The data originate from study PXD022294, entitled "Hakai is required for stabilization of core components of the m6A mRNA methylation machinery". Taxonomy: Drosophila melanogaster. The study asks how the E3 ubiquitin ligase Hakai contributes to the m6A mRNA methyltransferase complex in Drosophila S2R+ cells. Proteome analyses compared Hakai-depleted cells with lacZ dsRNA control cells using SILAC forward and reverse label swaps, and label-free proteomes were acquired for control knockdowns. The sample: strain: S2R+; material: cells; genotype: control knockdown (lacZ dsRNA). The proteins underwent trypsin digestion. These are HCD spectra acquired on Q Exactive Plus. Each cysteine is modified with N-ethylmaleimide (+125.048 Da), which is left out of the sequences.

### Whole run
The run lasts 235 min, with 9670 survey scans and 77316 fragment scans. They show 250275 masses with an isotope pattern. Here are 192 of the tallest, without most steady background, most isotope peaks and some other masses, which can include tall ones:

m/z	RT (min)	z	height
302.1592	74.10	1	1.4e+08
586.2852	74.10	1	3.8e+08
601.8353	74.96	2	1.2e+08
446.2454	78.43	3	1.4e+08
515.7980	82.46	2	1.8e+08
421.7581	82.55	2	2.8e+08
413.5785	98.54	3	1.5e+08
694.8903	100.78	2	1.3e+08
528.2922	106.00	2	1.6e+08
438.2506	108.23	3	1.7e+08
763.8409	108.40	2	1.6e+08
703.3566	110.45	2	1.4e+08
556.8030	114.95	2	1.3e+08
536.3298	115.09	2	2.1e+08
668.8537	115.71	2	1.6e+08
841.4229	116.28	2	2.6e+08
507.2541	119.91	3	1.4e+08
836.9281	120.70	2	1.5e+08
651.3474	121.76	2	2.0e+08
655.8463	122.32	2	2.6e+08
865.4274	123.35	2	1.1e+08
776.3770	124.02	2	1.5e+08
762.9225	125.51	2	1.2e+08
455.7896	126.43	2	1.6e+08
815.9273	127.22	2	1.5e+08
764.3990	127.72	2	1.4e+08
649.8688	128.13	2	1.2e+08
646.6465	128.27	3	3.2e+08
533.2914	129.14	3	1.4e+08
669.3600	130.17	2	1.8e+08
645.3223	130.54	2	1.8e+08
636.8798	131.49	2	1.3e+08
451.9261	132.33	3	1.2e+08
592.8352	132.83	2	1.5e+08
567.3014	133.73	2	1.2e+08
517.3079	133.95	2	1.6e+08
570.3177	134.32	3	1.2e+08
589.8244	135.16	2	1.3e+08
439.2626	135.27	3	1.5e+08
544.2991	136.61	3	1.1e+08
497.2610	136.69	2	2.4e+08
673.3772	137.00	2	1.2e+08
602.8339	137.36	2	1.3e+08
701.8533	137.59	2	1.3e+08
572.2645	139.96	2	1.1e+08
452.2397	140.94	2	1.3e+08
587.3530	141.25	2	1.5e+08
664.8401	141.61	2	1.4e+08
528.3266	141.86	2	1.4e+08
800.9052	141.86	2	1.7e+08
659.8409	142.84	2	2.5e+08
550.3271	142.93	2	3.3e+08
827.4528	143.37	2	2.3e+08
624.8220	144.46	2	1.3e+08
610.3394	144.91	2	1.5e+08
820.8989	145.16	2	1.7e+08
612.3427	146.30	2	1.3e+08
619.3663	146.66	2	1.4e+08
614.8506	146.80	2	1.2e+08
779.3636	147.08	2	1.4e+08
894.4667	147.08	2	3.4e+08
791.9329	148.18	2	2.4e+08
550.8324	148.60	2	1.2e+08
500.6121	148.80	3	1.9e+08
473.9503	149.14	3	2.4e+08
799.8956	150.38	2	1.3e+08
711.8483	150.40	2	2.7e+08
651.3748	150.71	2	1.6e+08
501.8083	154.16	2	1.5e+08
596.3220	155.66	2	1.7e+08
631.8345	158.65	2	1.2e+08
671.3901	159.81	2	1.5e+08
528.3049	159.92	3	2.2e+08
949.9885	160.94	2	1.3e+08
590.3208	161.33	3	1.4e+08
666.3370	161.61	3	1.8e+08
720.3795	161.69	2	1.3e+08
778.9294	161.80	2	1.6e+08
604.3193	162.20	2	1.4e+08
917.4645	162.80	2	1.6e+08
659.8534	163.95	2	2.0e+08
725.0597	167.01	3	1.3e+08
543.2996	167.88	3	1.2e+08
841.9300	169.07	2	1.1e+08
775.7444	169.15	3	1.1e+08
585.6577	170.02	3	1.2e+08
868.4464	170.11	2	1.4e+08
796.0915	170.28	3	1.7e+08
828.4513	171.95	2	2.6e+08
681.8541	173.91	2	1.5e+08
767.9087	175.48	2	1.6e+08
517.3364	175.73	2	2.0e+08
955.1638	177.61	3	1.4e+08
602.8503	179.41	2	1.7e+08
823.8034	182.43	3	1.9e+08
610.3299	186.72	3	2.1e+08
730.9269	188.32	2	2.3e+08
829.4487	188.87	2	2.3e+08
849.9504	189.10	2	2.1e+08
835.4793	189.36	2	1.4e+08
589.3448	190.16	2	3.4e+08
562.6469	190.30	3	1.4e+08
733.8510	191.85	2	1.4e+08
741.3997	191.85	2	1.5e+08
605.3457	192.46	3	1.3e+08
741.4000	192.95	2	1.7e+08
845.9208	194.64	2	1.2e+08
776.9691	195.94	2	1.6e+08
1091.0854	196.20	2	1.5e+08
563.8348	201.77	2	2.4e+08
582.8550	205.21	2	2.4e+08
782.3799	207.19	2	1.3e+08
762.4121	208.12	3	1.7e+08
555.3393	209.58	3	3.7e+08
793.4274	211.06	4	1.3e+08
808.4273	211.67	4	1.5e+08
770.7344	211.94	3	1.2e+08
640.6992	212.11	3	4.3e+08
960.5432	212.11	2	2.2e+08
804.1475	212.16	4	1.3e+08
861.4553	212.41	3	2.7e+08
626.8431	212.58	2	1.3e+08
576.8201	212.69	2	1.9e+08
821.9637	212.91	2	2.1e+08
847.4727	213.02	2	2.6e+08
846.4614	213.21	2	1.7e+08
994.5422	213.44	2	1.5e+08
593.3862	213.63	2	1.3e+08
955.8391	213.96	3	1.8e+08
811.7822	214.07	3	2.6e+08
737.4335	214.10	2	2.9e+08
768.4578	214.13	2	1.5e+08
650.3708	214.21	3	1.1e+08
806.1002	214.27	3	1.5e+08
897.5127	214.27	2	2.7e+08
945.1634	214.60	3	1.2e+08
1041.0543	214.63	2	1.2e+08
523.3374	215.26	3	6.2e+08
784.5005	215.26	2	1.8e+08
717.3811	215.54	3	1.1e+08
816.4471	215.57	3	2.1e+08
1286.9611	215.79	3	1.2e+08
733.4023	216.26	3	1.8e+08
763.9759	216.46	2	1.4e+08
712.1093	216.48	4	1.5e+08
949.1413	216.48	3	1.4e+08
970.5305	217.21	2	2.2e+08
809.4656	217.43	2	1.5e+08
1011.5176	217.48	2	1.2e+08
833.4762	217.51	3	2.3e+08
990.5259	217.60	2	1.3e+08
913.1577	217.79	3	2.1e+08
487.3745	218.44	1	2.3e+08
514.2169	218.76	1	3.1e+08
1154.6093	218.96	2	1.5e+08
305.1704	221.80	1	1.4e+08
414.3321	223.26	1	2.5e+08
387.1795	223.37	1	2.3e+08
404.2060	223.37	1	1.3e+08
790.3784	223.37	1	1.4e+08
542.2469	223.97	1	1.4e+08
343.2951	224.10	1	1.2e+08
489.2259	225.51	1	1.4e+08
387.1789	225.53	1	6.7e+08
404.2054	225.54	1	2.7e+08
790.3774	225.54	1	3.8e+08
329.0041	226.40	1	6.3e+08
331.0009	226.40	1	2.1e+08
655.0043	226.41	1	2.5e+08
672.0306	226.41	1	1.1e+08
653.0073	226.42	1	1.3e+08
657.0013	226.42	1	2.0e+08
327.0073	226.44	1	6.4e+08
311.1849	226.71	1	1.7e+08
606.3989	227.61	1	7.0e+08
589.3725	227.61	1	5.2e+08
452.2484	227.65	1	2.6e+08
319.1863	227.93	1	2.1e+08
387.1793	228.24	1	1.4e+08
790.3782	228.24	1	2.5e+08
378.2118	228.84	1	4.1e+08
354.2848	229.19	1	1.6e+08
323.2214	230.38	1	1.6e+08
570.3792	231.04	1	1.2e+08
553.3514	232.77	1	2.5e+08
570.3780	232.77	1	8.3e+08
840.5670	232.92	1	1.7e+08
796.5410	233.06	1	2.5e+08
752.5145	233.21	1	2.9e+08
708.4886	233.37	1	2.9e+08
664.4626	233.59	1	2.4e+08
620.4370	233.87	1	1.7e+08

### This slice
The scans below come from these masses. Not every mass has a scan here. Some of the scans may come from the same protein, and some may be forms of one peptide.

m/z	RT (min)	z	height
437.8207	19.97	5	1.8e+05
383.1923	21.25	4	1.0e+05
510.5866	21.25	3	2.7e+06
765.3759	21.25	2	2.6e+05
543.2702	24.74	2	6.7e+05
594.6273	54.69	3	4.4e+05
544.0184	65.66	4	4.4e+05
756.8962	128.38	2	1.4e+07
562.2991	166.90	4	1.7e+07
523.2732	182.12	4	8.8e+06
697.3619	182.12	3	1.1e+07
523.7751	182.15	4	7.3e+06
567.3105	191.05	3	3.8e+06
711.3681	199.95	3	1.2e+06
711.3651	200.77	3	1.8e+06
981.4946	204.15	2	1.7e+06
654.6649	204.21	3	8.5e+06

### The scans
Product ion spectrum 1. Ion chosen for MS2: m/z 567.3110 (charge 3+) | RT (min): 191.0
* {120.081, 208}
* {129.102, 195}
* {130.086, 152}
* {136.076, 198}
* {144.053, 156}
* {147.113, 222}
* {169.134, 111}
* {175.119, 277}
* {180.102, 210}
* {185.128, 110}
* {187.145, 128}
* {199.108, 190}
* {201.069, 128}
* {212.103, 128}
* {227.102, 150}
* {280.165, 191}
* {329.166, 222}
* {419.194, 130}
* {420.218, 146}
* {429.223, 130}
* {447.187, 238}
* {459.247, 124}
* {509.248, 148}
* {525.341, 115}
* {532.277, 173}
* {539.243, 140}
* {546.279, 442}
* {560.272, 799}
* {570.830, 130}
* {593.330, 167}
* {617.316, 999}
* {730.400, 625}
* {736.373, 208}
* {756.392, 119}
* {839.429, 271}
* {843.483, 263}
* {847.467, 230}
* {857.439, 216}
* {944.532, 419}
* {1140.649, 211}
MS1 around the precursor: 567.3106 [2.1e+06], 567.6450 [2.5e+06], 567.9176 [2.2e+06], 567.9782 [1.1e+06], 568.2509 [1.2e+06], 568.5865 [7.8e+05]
Proposed peptide: PEGYIPVTLIASFHR
Confidence in the match: 99%
Other possibilities: -
Assignments: 120.08 immonium F | 136.08 immonium Y | 175.12 y1 | 185.13 internal IA | 199.11 a2 | 227.10 b2 | 419.19 a4 | 447.19 b4 | 459.25 y3 | 532.28 a5 | 546.28 y4 | 560.27 b5 | 570.83 y10 2+ | 617.32 y5 | 730.40 y6 | 756.39 b7 | 839.43 b8-H2O | 843.48 y7 | 857.44 b8 | 944.53 y8 | 1140.65 y10

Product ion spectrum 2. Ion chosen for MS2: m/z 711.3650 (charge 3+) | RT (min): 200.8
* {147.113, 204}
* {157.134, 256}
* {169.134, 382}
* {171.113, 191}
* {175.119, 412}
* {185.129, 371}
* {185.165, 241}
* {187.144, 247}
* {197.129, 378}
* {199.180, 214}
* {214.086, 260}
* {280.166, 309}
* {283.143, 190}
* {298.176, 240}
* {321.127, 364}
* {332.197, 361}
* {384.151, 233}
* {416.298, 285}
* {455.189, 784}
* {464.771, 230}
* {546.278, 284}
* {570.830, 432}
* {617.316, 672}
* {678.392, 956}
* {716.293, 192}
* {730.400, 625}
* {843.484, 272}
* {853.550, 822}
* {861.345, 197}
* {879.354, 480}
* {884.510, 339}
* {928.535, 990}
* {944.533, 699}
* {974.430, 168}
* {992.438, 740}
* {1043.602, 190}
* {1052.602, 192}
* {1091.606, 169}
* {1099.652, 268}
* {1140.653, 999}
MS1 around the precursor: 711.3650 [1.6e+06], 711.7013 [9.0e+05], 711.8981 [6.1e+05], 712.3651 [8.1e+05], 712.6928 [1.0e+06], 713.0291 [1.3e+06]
Relative to scan 1, this peptide measures about 432.16 Da heavier. Recurring here: that scan's y1, y4, y5, y6, y7, y8, y10 and y10 2+. Moved by the same mass: scan 1's b4 to 879.35 (b7 here), b5 to 992.44 (b8 here).
Proposed peptide: (ac)-KM(ox)DPEGYIPVTLIASFHR
Confidence in the match: 90%
Other possibilities: -
Assignments: 157.13 internal IA-CO | 169.13 internal PV-CO | 171.11 b1 | 175.12 y1 | 185.13 internal IA | 197.13 internal PV | 280.17 internal PVT-H2O | 298.18 internal PVT | 546.28 y4 | 570.83 y10 2+ | 617.32 y5 | 716.29 b6 | 730.40 y6 | 843.48 y7 | 861.35 b7-H2O | 879.35 b7 | 944.53 y8 | 974.43 b8-H2O | 992.44 b8 | 1043.60 y9 | 1140.65 y10

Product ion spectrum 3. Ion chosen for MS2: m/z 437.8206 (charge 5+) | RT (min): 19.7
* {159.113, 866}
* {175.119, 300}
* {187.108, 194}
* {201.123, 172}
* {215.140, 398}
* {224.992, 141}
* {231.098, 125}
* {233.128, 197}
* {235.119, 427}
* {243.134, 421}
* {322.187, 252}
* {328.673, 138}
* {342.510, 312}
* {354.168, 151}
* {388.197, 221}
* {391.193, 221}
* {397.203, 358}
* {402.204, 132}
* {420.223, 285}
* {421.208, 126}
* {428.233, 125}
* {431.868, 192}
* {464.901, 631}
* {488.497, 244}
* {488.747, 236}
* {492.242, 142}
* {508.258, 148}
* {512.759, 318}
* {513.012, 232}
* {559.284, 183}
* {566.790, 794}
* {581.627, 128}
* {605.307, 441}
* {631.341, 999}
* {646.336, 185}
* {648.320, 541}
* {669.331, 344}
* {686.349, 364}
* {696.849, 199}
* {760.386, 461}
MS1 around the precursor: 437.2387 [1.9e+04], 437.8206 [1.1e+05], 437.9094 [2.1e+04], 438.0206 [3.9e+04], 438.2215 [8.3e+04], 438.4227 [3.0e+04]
Proposed peptide: HPHAGRHPYGSRPATATSER
Confidence in the match: 99%
Other possibilities: -
Assignments: 175.12 y1 | 235.12 b2 | 328.67 b6 2+ | 354.17 b3-H2O | 388.20 b7-H2O 2+ | 391.19 y3 | 397.20 b7 2+ | 464.90 y13 3+ | 492.24 y4 | 566.79 y11 2+ | 581.63 y16 3+ | 605.31 y17 3+ | 648.32 y12 2+ | 696.85 y13 2+

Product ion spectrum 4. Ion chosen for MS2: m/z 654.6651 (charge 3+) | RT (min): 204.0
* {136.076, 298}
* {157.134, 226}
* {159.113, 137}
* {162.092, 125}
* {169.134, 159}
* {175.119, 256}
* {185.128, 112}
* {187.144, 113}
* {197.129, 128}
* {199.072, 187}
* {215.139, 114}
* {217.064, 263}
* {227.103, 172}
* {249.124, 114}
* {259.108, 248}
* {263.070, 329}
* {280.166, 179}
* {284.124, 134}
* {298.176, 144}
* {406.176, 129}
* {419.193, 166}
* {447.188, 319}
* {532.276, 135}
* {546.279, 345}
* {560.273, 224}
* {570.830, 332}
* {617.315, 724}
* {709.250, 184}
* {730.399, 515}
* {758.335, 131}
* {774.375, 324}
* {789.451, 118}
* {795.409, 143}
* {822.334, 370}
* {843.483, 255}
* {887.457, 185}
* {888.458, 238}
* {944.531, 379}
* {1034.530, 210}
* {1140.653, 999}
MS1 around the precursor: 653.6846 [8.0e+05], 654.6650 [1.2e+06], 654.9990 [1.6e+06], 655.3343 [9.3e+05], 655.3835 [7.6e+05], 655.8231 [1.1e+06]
Against scan 2, this peptide measures about 170.10 Da lighter. Shared peaks include scan 2's y1, y4, y5, y6, y7, y8, y10 and y10 2+. Moved by the same mass: scan 2's b7 to 709.25 (b6 here), b8 to 822.33 (b7 here).
Proposed peptide: M(ox)DPEGYIPVTLIASFHR
Confidence in the match: 99%
Other possibilities: -
Assignments: 136.08 immonium Y | 157.13 internal IA-CO | 169.13 internal PV-CO | 175.12 y1 | 185.13 internal IA | 187.14 internal TL-CO | 197.13 internal PV | 199.07 b2-CH4SO | 215.14 internal TL | 227.10 internal PE | 263.07 b2 | 280.17 internal PVT-H2O | 284.12 internal PEG | 298.18 internal PVT | 447.19 internal PEGY | 546.28 y4 | 560.27 internal PEGYI | 570.83 y10 2+ | 617.32 y5 | 709.25 b6 | 730.40 y6 | 758.34 b7-CH4SO | 822.33 b7 | 843.48 y7 | 944.53 y8 | 1140.65 y10

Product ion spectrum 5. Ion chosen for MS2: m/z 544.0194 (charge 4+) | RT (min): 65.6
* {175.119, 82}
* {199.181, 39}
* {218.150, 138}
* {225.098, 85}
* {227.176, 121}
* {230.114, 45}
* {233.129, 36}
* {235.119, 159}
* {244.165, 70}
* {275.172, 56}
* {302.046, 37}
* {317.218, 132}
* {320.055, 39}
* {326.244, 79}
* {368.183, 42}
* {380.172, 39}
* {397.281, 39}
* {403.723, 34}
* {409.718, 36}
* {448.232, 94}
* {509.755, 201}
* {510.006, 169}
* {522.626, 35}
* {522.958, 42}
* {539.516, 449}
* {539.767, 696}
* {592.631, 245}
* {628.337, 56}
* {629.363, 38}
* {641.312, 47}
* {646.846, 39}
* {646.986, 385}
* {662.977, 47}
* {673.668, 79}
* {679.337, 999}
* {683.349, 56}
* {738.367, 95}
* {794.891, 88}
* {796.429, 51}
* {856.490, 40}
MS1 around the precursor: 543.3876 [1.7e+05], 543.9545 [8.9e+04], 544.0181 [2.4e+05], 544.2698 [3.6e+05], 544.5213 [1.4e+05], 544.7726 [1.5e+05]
Proposed peptide: HPYGSRPATATSERVDSWR
Confidence in the match: 90%
Other possibilities: -
Assignments: 175.12 y1 | 235.12 b2 | 380.17 b3-H2O | 409.72 y6 2+ | 448.23 y3 | 509.76 y18 4+ | 510.01 y18 4+ iso1 | 539.52 precursor-H2O 4+ | 539.77 precursor-NH3 4+ | 592.63 y16 3+ | 646.99 y17 3+ | 679.34 y18 3+ | 738.37 y13 2+

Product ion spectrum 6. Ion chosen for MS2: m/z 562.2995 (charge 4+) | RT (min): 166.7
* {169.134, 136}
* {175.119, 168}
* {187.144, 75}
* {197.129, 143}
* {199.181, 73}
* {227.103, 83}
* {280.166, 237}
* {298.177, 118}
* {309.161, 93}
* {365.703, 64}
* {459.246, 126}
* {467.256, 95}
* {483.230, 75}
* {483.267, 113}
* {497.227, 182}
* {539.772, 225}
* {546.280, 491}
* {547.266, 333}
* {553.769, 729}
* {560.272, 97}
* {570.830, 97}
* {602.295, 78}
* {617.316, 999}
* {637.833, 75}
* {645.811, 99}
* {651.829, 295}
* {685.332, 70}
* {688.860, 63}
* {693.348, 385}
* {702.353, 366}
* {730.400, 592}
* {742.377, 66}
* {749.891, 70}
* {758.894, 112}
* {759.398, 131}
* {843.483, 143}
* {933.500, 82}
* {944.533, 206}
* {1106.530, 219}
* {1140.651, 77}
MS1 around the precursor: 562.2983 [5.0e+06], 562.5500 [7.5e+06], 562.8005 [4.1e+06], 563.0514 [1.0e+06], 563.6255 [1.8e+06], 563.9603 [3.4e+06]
Against scan 4, the neutral mass is about 284.20 Da heavier. The peaks in common include scan 4's y1, y4, y5, y6, y7, y8, y10 and y10 2+. Shifted by that mass: that scan's b2 to 547.27 (b4 here), b7 to 1106.53 (b9 here).
Proposed peptide: RKM(ox)DPEGYIPVTLIASFHR
Confidence in the match: 99%
Other possibilities: -
Assignments: 169.13 internal PV-CO | 175.12 y1 | 197.13 internal PV | 227.10 internal PE | 280.17 internal PVT-H2O | 298.18 internal PVT | 309.16 y5 2+ | 365.70 y6 2+ | 459.25 y3 | 483.27 b4-CH4SO | 497.23 b8 2+ | 546.28 y4 | 547.27 b4 | 553.77 b9 2+ | 560.27 internal PEGYI | 570.83 y10 2+ | 602.30 b10 2+ | 617.32 y5 | 651.83 b11 2+ | 693.35 b12-H2O 2+ | 702.35 b12 2+ | 730.40 y6 | 749.89 b13-H2O 2+ | 758.89 b13 2+ | 759.40 b13 2+ iso1 | 843.48 y7 | 944.53 y8 | 1106.53 b9 | 1140.65 y10

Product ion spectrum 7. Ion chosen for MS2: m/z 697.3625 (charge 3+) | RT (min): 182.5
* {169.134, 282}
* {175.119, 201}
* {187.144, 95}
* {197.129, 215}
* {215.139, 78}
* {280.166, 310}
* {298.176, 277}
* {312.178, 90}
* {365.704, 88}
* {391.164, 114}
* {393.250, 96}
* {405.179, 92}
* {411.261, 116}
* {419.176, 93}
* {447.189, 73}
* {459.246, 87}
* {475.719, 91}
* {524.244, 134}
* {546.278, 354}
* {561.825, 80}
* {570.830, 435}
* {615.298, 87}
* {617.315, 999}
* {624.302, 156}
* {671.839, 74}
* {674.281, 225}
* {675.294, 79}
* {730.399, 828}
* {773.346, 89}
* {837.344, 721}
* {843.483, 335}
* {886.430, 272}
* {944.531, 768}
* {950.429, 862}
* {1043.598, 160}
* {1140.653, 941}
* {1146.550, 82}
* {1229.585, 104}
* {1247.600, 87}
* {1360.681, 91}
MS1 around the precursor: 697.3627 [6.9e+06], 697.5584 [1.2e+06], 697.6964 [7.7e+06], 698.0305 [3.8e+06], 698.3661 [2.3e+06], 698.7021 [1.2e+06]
Compared with scan 2, this peptide measures about 42.01 Da lighter. Recurring here: scan 2's y4, y5, y6, y7, y8, y9, y10 and y10 2+. Shifted by that mass: that scan's b6 to 674.28, b7 to 837.34, b8 to 950.43.
Proposed peptide: KM(ox)DPEGYIPVTLIASFHR
Confidence in the match: 99%
Other possibilities: -
Assignments: 169.13 internal PV-CO | 175.12 y1 | 187.14 internal TL-CO | 197.13 internal PV | 215.14 internal TL | 280.17 internal PVT-H2O | 298.18 internal PVT | 312.18 y2 | 365.70 y6 2+ | 391.16 b3 | 411.26 internal IPVT | 419.18 b7 2+ | 447.19 internal PEGY | 459.25 y3 | 475.72 b8 2+ | 524.24 b9 2+ | 546.28 y4 | 561.83 y10-H2O 2+ | 570.83 y10 2+ | 615.30 b11-H2O 2+ | 617.32 y5 | 624.30 b11 2+ | 671.84 b12-H2O 2+ | 674.28 b6 | 730.40 y6 | 773.35 b7-CH4SO | 837.34 b7 | 843.48 y7 | 886.43 b8-CH4SO | 944.53 y8 | 950.43 b8 | 1043.60 y9 | 1140.65 y10 | 1146.55 b10 | 1229.59 b11-H2O | 1247.60 b11 | 1360.68 b12

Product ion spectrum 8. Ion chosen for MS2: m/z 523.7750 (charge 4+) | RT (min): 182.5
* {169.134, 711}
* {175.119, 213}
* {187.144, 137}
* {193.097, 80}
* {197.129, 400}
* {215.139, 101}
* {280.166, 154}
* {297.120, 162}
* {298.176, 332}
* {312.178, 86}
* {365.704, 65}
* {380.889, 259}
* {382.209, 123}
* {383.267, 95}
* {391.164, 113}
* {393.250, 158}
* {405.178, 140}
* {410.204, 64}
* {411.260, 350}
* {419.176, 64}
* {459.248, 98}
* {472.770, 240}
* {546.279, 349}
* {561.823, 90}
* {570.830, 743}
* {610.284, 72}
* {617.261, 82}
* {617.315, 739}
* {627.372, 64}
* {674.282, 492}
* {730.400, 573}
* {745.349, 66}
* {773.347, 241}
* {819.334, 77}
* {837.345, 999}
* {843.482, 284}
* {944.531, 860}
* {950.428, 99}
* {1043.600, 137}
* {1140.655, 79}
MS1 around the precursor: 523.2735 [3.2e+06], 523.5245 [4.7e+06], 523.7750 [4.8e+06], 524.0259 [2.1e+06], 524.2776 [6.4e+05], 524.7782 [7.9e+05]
Proposed peptide: KM(ox)DPEGYIPVTLIASFHR selected as M+2
Confidence in the match: 99%
Other possibilities: -
Assignments: 169.13 internal PV-CO | 175.12 y1 | 187.14 internal TL-CO | 197.13 internal PV | 215.14 internal TL | 280.17 internal PVT-H2O | 298.18 internal PVT | 312.18 y2 | 365.70 y6 2+ | 380.89 y10 3+ | 391.16 b3 | 411.26 internal IPVT | 419.18 b7 2+ | 459.25 y3 | 472.77 y8 2+ | 546.28 y4 | 561.82 y10-H2O 2+ | 570.83 y10 2+ | 610.28 b6-CH4SO | 617.26 b5 | 617.32 y5 | 627.37 y11 2+ | 674.28 b6 | 730.40 y6 | 773.35 b7-CH4SO | 819.33 b7-H2O | 837.35 b7 | 843.48 y7 | 944.53 y8 | 950.43 b8 | 1043.60 y9 | 1140.66 y10

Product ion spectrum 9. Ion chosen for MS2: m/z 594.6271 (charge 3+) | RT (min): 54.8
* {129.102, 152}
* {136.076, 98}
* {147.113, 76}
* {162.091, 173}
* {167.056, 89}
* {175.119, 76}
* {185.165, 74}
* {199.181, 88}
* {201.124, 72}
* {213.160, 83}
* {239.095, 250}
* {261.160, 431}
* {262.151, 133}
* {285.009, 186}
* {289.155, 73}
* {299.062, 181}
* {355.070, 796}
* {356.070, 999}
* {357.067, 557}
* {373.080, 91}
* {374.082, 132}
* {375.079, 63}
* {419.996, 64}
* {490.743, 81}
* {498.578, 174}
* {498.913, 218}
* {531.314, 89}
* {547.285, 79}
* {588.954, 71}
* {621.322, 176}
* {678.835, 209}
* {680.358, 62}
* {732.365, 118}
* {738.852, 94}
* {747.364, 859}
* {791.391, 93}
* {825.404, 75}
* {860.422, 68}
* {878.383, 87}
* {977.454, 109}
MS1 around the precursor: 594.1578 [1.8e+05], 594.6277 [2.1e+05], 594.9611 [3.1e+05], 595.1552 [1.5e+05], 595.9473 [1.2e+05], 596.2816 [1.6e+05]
Proposed peptide: (+26)-VYHDRQPGAGGAGVESR
Confidence in the match: 65%
Other possibilities: something unlisted (35%)
Assignments: 136.08 immonium Y | 175.12 y1 | 261.16 a2 | 262.15 y2 | 289.16 b2 | 498.58 y15 3+ | 498.91 y15 3+ iso1 | 547.29 y5 | 588.95 precursor-NH3 3+ | 621.32 y13 2+ | 678.84 y14 2+ | 732.37 y8 | 738.85 y15-NH3 2+ | 747.36 y15 2+ | 825.40 b6 | 860.42 y10

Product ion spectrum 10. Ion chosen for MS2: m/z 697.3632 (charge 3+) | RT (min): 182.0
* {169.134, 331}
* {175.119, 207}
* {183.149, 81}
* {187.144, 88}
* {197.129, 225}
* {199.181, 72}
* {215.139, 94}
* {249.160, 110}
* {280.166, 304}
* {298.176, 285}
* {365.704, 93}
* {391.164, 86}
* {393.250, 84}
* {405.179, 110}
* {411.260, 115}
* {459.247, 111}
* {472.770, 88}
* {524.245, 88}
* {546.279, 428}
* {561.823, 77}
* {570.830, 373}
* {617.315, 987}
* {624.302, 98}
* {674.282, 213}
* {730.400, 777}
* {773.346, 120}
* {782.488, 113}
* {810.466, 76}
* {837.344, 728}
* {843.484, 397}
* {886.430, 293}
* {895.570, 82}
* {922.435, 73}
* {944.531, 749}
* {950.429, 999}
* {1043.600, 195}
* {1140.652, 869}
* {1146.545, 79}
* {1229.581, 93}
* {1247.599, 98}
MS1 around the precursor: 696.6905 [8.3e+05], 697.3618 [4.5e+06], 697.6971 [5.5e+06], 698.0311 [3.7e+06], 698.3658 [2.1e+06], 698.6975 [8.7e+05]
Same precursor as scan 7 and at about the same time. Shared peaks include scan 7's y5, y6, y6 2+, y7, y8, y9, y10 and y10 2+.
Proposed peptide: KM(ox)DPEGYIPVTLIASFHR
Confidence in the match: 99%
Other possibilities: -
Assignments: 169.13 internal PV-CO | 175.12 y1 | 187.14 internal TL-CO | 197.13 internal PV | 215.14 internal TL | 280.17 internal PVT-H2O | 298.18 internal PVT | 365.70 y6 2+ | 391.16 b3 | 411.26 internal IPVT | 459.25 y3 | 472.77 y8 2+ | 524.25 b9 2+ | 546.28 y4 | 561.82 y10-H2O 2+ | 570.83 y10 2+ | 617.32 y5 | 624.30 b11 2+ | 674.28 b6 | 730.40 y6 | 773.35 b7-CH4SO | 837.34 b7 | 843.48 y7 | 886.43 b8-CH4SO | 922.44 a8 | 944.53 y8 | 950.43 b8 | 1043.60 y9 | 1140.65 y10 | 1146.55 b10 | 1229.58 b11-H2O | 1247.60 b11

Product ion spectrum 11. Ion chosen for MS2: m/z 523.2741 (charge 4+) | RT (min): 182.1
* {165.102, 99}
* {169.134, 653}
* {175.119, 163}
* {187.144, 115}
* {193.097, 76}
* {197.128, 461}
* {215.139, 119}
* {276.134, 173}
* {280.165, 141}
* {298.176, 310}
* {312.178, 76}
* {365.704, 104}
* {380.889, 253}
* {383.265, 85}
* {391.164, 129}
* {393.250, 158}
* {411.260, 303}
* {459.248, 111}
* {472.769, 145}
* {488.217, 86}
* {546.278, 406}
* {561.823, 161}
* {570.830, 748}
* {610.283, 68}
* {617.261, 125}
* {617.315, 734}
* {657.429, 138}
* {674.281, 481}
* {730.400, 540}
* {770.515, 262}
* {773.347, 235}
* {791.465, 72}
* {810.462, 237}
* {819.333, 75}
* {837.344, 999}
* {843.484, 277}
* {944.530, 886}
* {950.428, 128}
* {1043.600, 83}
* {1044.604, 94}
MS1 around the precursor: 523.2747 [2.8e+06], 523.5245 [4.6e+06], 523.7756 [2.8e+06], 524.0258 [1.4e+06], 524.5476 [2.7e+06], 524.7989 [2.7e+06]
Same neutral mass as scan 10, in a different charge state and at about the same time. The peaks in common include scan 10's y5, y6, y6 2+, y7, y8, y8 2+, y9 and y10 2+.
Proposed peptide: KM(ox)DPEGYIPVTLIASFHR
Confidence in the match: 99%
Other possibilities: -
Assignments: 169.13 internal PV-CO | 175.12 y1 | 187.14 internal TL-CO | 197.13 internal PV | 215.14 internal TL | 276.13 b2 | 280.17 internal PVT-H2O | 298.18 internal PVT | 312.18 y2 | 365.70 y6 2+ | 380.89 y10 3+ | 391.16 b3 | 411.26 internal IPVT | 459.25 y3 | 472.77 y8 2+ | 488.22 b4 | 546.28 y4 | 561.82 y10-H2O 2+ | 570.83 y10 2+ | 610.28 b6-CH4SO | 617.26 b5 | 617.32 y5 | 674.28 b6 | 730.40 y6 | 773.35 b7-CH4SO | 819.33 b7-H2O | 837.34 b7 | 843.48 y7 | 944.53 y8 | 950.43 b8 | 1043.60 y9 | 1044.60 y9 iso1

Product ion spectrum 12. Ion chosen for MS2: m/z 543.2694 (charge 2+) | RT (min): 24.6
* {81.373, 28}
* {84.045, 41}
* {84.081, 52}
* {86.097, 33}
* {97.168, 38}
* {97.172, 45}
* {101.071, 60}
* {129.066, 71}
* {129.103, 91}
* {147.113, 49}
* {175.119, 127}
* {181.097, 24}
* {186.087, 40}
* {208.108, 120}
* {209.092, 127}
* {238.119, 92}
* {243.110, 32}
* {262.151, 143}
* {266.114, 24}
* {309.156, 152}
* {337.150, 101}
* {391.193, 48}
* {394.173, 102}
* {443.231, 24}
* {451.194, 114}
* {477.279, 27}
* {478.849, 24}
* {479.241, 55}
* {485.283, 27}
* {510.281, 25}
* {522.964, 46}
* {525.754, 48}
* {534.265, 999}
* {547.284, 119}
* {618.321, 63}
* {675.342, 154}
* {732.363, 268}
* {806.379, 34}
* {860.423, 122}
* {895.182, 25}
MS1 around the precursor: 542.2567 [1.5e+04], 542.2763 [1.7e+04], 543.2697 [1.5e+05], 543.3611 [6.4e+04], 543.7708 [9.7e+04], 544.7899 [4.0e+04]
Proposed peptide: QPGAGGAGVESR
Confidence in the match: 99%
Other possibilities: -
Assignments: 84.05 immonium E-H2O | 101.07 a1 | 129.07 internal GA | 175.12 y1 | 186.09 internal GAG | 208.11 b2-H2O | 209.09 b2-NH3 | 243.11 internal GAGG | 262.15 y2 | 266.11 b3-NH3 | 337.15 b4-NH3 | 391.19 y3 | 394.17 b5-NH3 | 451.19 b6-NH3 | 479.24 y11 2+ | 534.27 precursor-H2O 2+ | 547.28 y5 | 618.32 y6 | 675.34 y7 | 732.36 y8 | 806.38 b10-H2O | 860.42 y10

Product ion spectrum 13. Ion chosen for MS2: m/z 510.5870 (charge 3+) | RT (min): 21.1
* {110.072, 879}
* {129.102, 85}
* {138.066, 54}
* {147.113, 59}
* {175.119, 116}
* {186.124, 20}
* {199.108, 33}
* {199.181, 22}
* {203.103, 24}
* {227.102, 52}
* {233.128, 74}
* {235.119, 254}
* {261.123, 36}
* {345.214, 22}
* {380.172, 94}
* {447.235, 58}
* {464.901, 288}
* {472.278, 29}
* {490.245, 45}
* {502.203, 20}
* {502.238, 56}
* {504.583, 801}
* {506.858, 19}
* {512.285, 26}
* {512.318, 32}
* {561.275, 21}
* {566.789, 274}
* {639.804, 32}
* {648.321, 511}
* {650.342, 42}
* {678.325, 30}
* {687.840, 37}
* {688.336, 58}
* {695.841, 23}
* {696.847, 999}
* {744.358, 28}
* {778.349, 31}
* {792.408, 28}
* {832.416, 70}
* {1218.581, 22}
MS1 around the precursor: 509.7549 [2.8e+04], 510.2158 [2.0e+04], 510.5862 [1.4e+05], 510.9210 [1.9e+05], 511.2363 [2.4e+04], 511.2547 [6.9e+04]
Against scan 5, this peptide measures about 643.31 Da lighter. Shared peaks include that scan's b2 and y1. Shifted by that mass, divided by the ion's charge: that scan's y18 3+ to 464.90 (y13 3+ here).
Proposed peptide: HPYGSRPATATSER
Confidence in the match: 90%
Other possibilities: -
Assignments: 110.07 immonium H | 175.12 y1 | 233.13 internal PY-CO | 235.12 b2 | 261.12 internal PY | 380.17 b3-H2O | 464.90 y13 3+ | 504.58 precursor-H2O 3+ | 561.28 b11-H2O 2+ | 566.79 y11 2+ | 639.80 y12-NH3 2+ | 648.32 y12 2+ | 678.33 b13 2+ | 687.84 y13-H2O 2+ | 688.34 y13-NH3 2+ | 696.85 y13 2+ | 832.42 y8

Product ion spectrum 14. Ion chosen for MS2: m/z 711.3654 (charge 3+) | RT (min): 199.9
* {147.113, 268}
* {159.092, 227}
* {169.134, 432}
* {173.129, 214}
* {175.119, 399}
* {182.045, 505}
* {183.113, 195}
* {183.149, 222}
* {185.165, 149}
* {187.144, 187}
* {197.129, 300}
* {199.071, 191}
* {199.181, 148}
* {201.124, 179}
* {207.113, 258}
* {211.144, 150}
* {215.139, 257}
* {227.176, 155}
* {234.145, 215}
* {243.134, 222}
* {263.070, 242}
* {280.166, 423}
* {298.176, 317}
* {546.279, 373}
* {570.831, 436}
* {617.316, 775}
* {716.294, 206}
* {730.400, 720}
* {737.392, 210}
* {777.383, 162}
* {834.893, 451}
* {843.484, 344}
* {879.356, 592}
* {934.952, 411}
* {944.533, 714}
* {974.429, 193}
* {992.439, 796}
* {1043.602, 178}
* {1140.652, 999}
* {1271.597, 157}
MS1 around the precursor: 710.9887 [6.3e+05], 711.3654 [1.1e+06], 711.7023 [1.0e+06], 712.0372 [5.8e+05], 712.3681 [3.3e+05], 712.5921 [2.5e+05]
The same precursor as scan 2. The peaks in common include scan 2's y4, y5, y6, y7, y8, y9, y10 and y10 2+.
Proposed peptide: (ac)-KM(ox)DPEGYIPVTLIASFHR
Confidence in the match: 75%
Other possibilities: something unlisted (25%)
Assignments: 169.13 internal PV-CO | 173.13 internal VT-CO | 175.12 y1 | 183.11 internal VT-H2O | 183.15 internal IP-CO | 187.14 internal TL-CO | 197.13 internal PV | 199.18 internal LI-CO | 201.12 internal VT | 211.14 internal IP | 215.14 internal TL | 227.18 internal LI | 263.07 internal M(ox)D | 280.17 internal PVT-H2O | 298.18 internal PVT | 546.28 y4 | 570.83 y10 2+ | 617.32 y5 | 716.29 b6 | 730.40 y6 | 843.48 y7 | 879.36 b7 | 944.53 y8 | 974.43 b8-H2O | 992.44 b8 | 1043.60 y9 | 1140.65 y10 | 1271.60 b11-H2O

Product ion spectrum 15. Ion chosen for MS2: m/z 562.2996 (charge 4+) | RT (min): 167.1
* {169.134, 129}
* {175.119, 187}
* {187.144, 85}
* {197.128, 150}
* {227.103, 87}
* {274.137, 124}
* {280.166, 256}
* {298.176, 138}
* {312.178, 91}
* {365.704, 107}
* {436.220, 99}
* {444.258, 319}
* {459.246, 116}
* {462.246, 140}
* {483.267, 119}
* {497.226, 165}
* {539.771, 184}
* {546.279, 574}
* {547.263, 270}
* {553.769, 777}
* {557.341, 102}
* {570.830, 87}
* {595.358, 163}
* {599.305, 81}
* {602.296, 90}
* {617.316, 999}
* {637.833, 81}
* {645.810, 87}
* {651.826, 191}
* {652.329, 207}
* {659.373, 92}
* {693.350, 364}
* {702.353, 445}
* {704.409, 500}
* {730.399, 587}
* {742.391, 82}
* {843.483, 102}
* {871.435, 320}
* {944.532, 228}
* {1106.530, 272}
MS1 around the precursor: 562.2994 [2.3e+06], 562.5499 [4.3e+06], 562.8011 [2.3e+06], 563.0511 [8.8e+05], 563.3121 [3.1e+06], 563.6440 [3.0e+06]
The same precursor as scan 6 and at about the same time. The peaks in common include scan 6's y3, y4, y5, y6, y6 2+, y7, y8 and y10 2+.
Proposed peptide: RKM(ox)DPEGYIPVTLIASFHR
Confidence in the match: 99%
Other possibilities: -
Assignments: 169.13 internal PV-CO | 175.12 y1 | 197.13 internal PV | 227.10 internal PE | 274.14 b4 2+ | 280.17 internal PVT-H2O | 298.18 internal PVT | 312.18 y2 | 365.70 y6 2+ | 459.25 y3 | 483.27 b4-CH4SO | 497.23 b8 2+ | 546.28 y4 | 547.26 b4 | 553.77 b9 2+ | 570.83 y10 2+ | 599.31 y5-H2O | 602.30 b10 2+ | 617.32 y5 | 651.83 b11 2+ | 652.33 b11 2+ iso1 | 693.35 b12-H2O 2+ | 702.35 b12 2+ | 730.40 y6 | 843.48 y7 | 944.53 y8 | 1106.53 b9

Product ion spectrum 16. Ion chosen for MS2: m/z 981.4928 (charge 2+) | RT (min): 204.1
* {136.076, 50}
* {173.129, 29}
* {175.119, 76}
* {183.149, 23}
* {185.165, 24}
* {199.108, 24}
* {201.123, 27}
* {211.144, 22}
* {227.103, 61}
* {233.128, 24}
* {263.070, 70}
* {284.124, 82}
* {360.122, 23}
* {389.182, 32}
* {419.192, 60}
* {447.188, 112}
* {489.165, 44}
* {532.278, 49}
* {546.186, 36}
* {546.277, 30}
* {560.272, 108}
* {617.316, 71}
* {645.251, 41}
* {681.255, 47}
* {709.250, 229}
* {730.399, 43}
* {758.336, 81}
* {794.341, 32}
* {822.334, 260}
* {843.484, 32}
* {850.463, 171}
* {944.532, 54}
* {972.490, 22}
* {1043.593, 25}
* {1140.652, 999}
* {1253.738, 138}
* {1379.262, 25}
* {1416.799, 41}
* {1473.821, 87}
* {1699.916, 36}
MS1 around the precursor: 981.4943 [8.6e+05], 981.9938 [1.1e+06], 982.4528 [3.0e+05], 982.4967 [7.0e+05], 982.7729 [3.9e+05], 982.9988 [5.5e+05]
The same neutral mass as scan 4, at another charge and at about the same time. Recurring here: scan 4's b7, y1, y4, y5, y6, y7, y8 and y10.
Proposed peptide: M(ox)DPEGYIPVTLIASFHR
Confidence in the match: 99%
Other possibilities: -
Assignments: 136.08 immonium Y | 173.13 internal VT-CO | 175.12 y1 | 183.15 internal IP-CO | 199.11 internal PE-CO | 201.12 internal VT | 211.14 internal IP | 227.10 internal PE | 263.07 b2 | 284.12 internal PEG | 360.12 b3 | 447.19 internal PEGY | 489.17 b4 | 546.19 b5 | 546.28 y4 | 560.27 internal PEGYI | 617.32 y5 | 645.25 b6-CH4SO | 681.26 a6 | 709.25 b6 | 730.40 y6 | 758.34 b7-CH4SO | 794.34 a7 | 822.33 b7 | 843.48 y7 | 850.46 y15 2+ | 944.53 y8 | 972.49 precursor-H2O 2+ | 1043.59 y9 | 1140.65 y10 | 1253.74 y11 | 1416.80 y12 | 1473.82 y13 | 1699.92 y15

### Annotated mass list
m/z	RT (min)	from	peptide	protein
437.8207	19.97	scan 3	HPHAGRHPYGSRPATATSER	larp
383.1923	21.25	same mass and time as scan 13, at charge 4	HPYGSRPATATSER	larp
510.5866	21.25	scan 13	HPYGSRPATATSER	larp
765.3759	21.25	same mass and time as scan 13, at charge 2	HPYGSRPATATSER	larp
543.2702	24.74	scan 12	QPGAGGAGVESR	larp
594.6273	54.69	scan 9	(+26)-VYHDRQPGAGGAGVESR (uncertain)	larp, if the peptide is right
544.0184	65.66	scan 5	HPYGSRPATATSERVDSWR	larp
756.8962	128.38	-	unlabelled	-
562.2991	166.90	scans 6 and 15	RKM(ox)DPEGYIPVTLIASFHR	larp
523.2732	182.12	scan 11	KM(ox)DPEGYIPVTLIASFHR	larp
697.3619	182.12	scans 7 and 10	KM(ox)DPEGYIPVTLIASFHR	larp
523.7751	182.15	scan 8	KM(ox)DPEGYIPVTLIASFHR selected as M+2	larp
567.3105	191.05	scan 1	PEGYIPVTLIASFHR	larp
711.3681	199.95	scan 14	(ac)-KM(ox)DPEGYIPVTLIASFHR (uncertain)	larp, if the peptide is right
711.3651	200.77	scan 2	(ac)-KM(ox)DPEGYIPVTLIASFHR	larp
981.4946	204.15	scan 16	M(ox)DPEGYIPVTLIASFHR	larp
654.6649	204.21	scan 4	M(ox)DPEGYIPVTLIASFHR	larp

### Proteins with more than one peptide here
- Scans 1, 2, 3, 4, 5, 6, 7, 8, 10, 11, 12, 13, 15 and 16: 8 peptides of La-related protein 1 (larp, Q9VAW5). These scans cover residues 579-615 and 754-772 of its 1673 residues. Scans 9 and 14 may belong here too.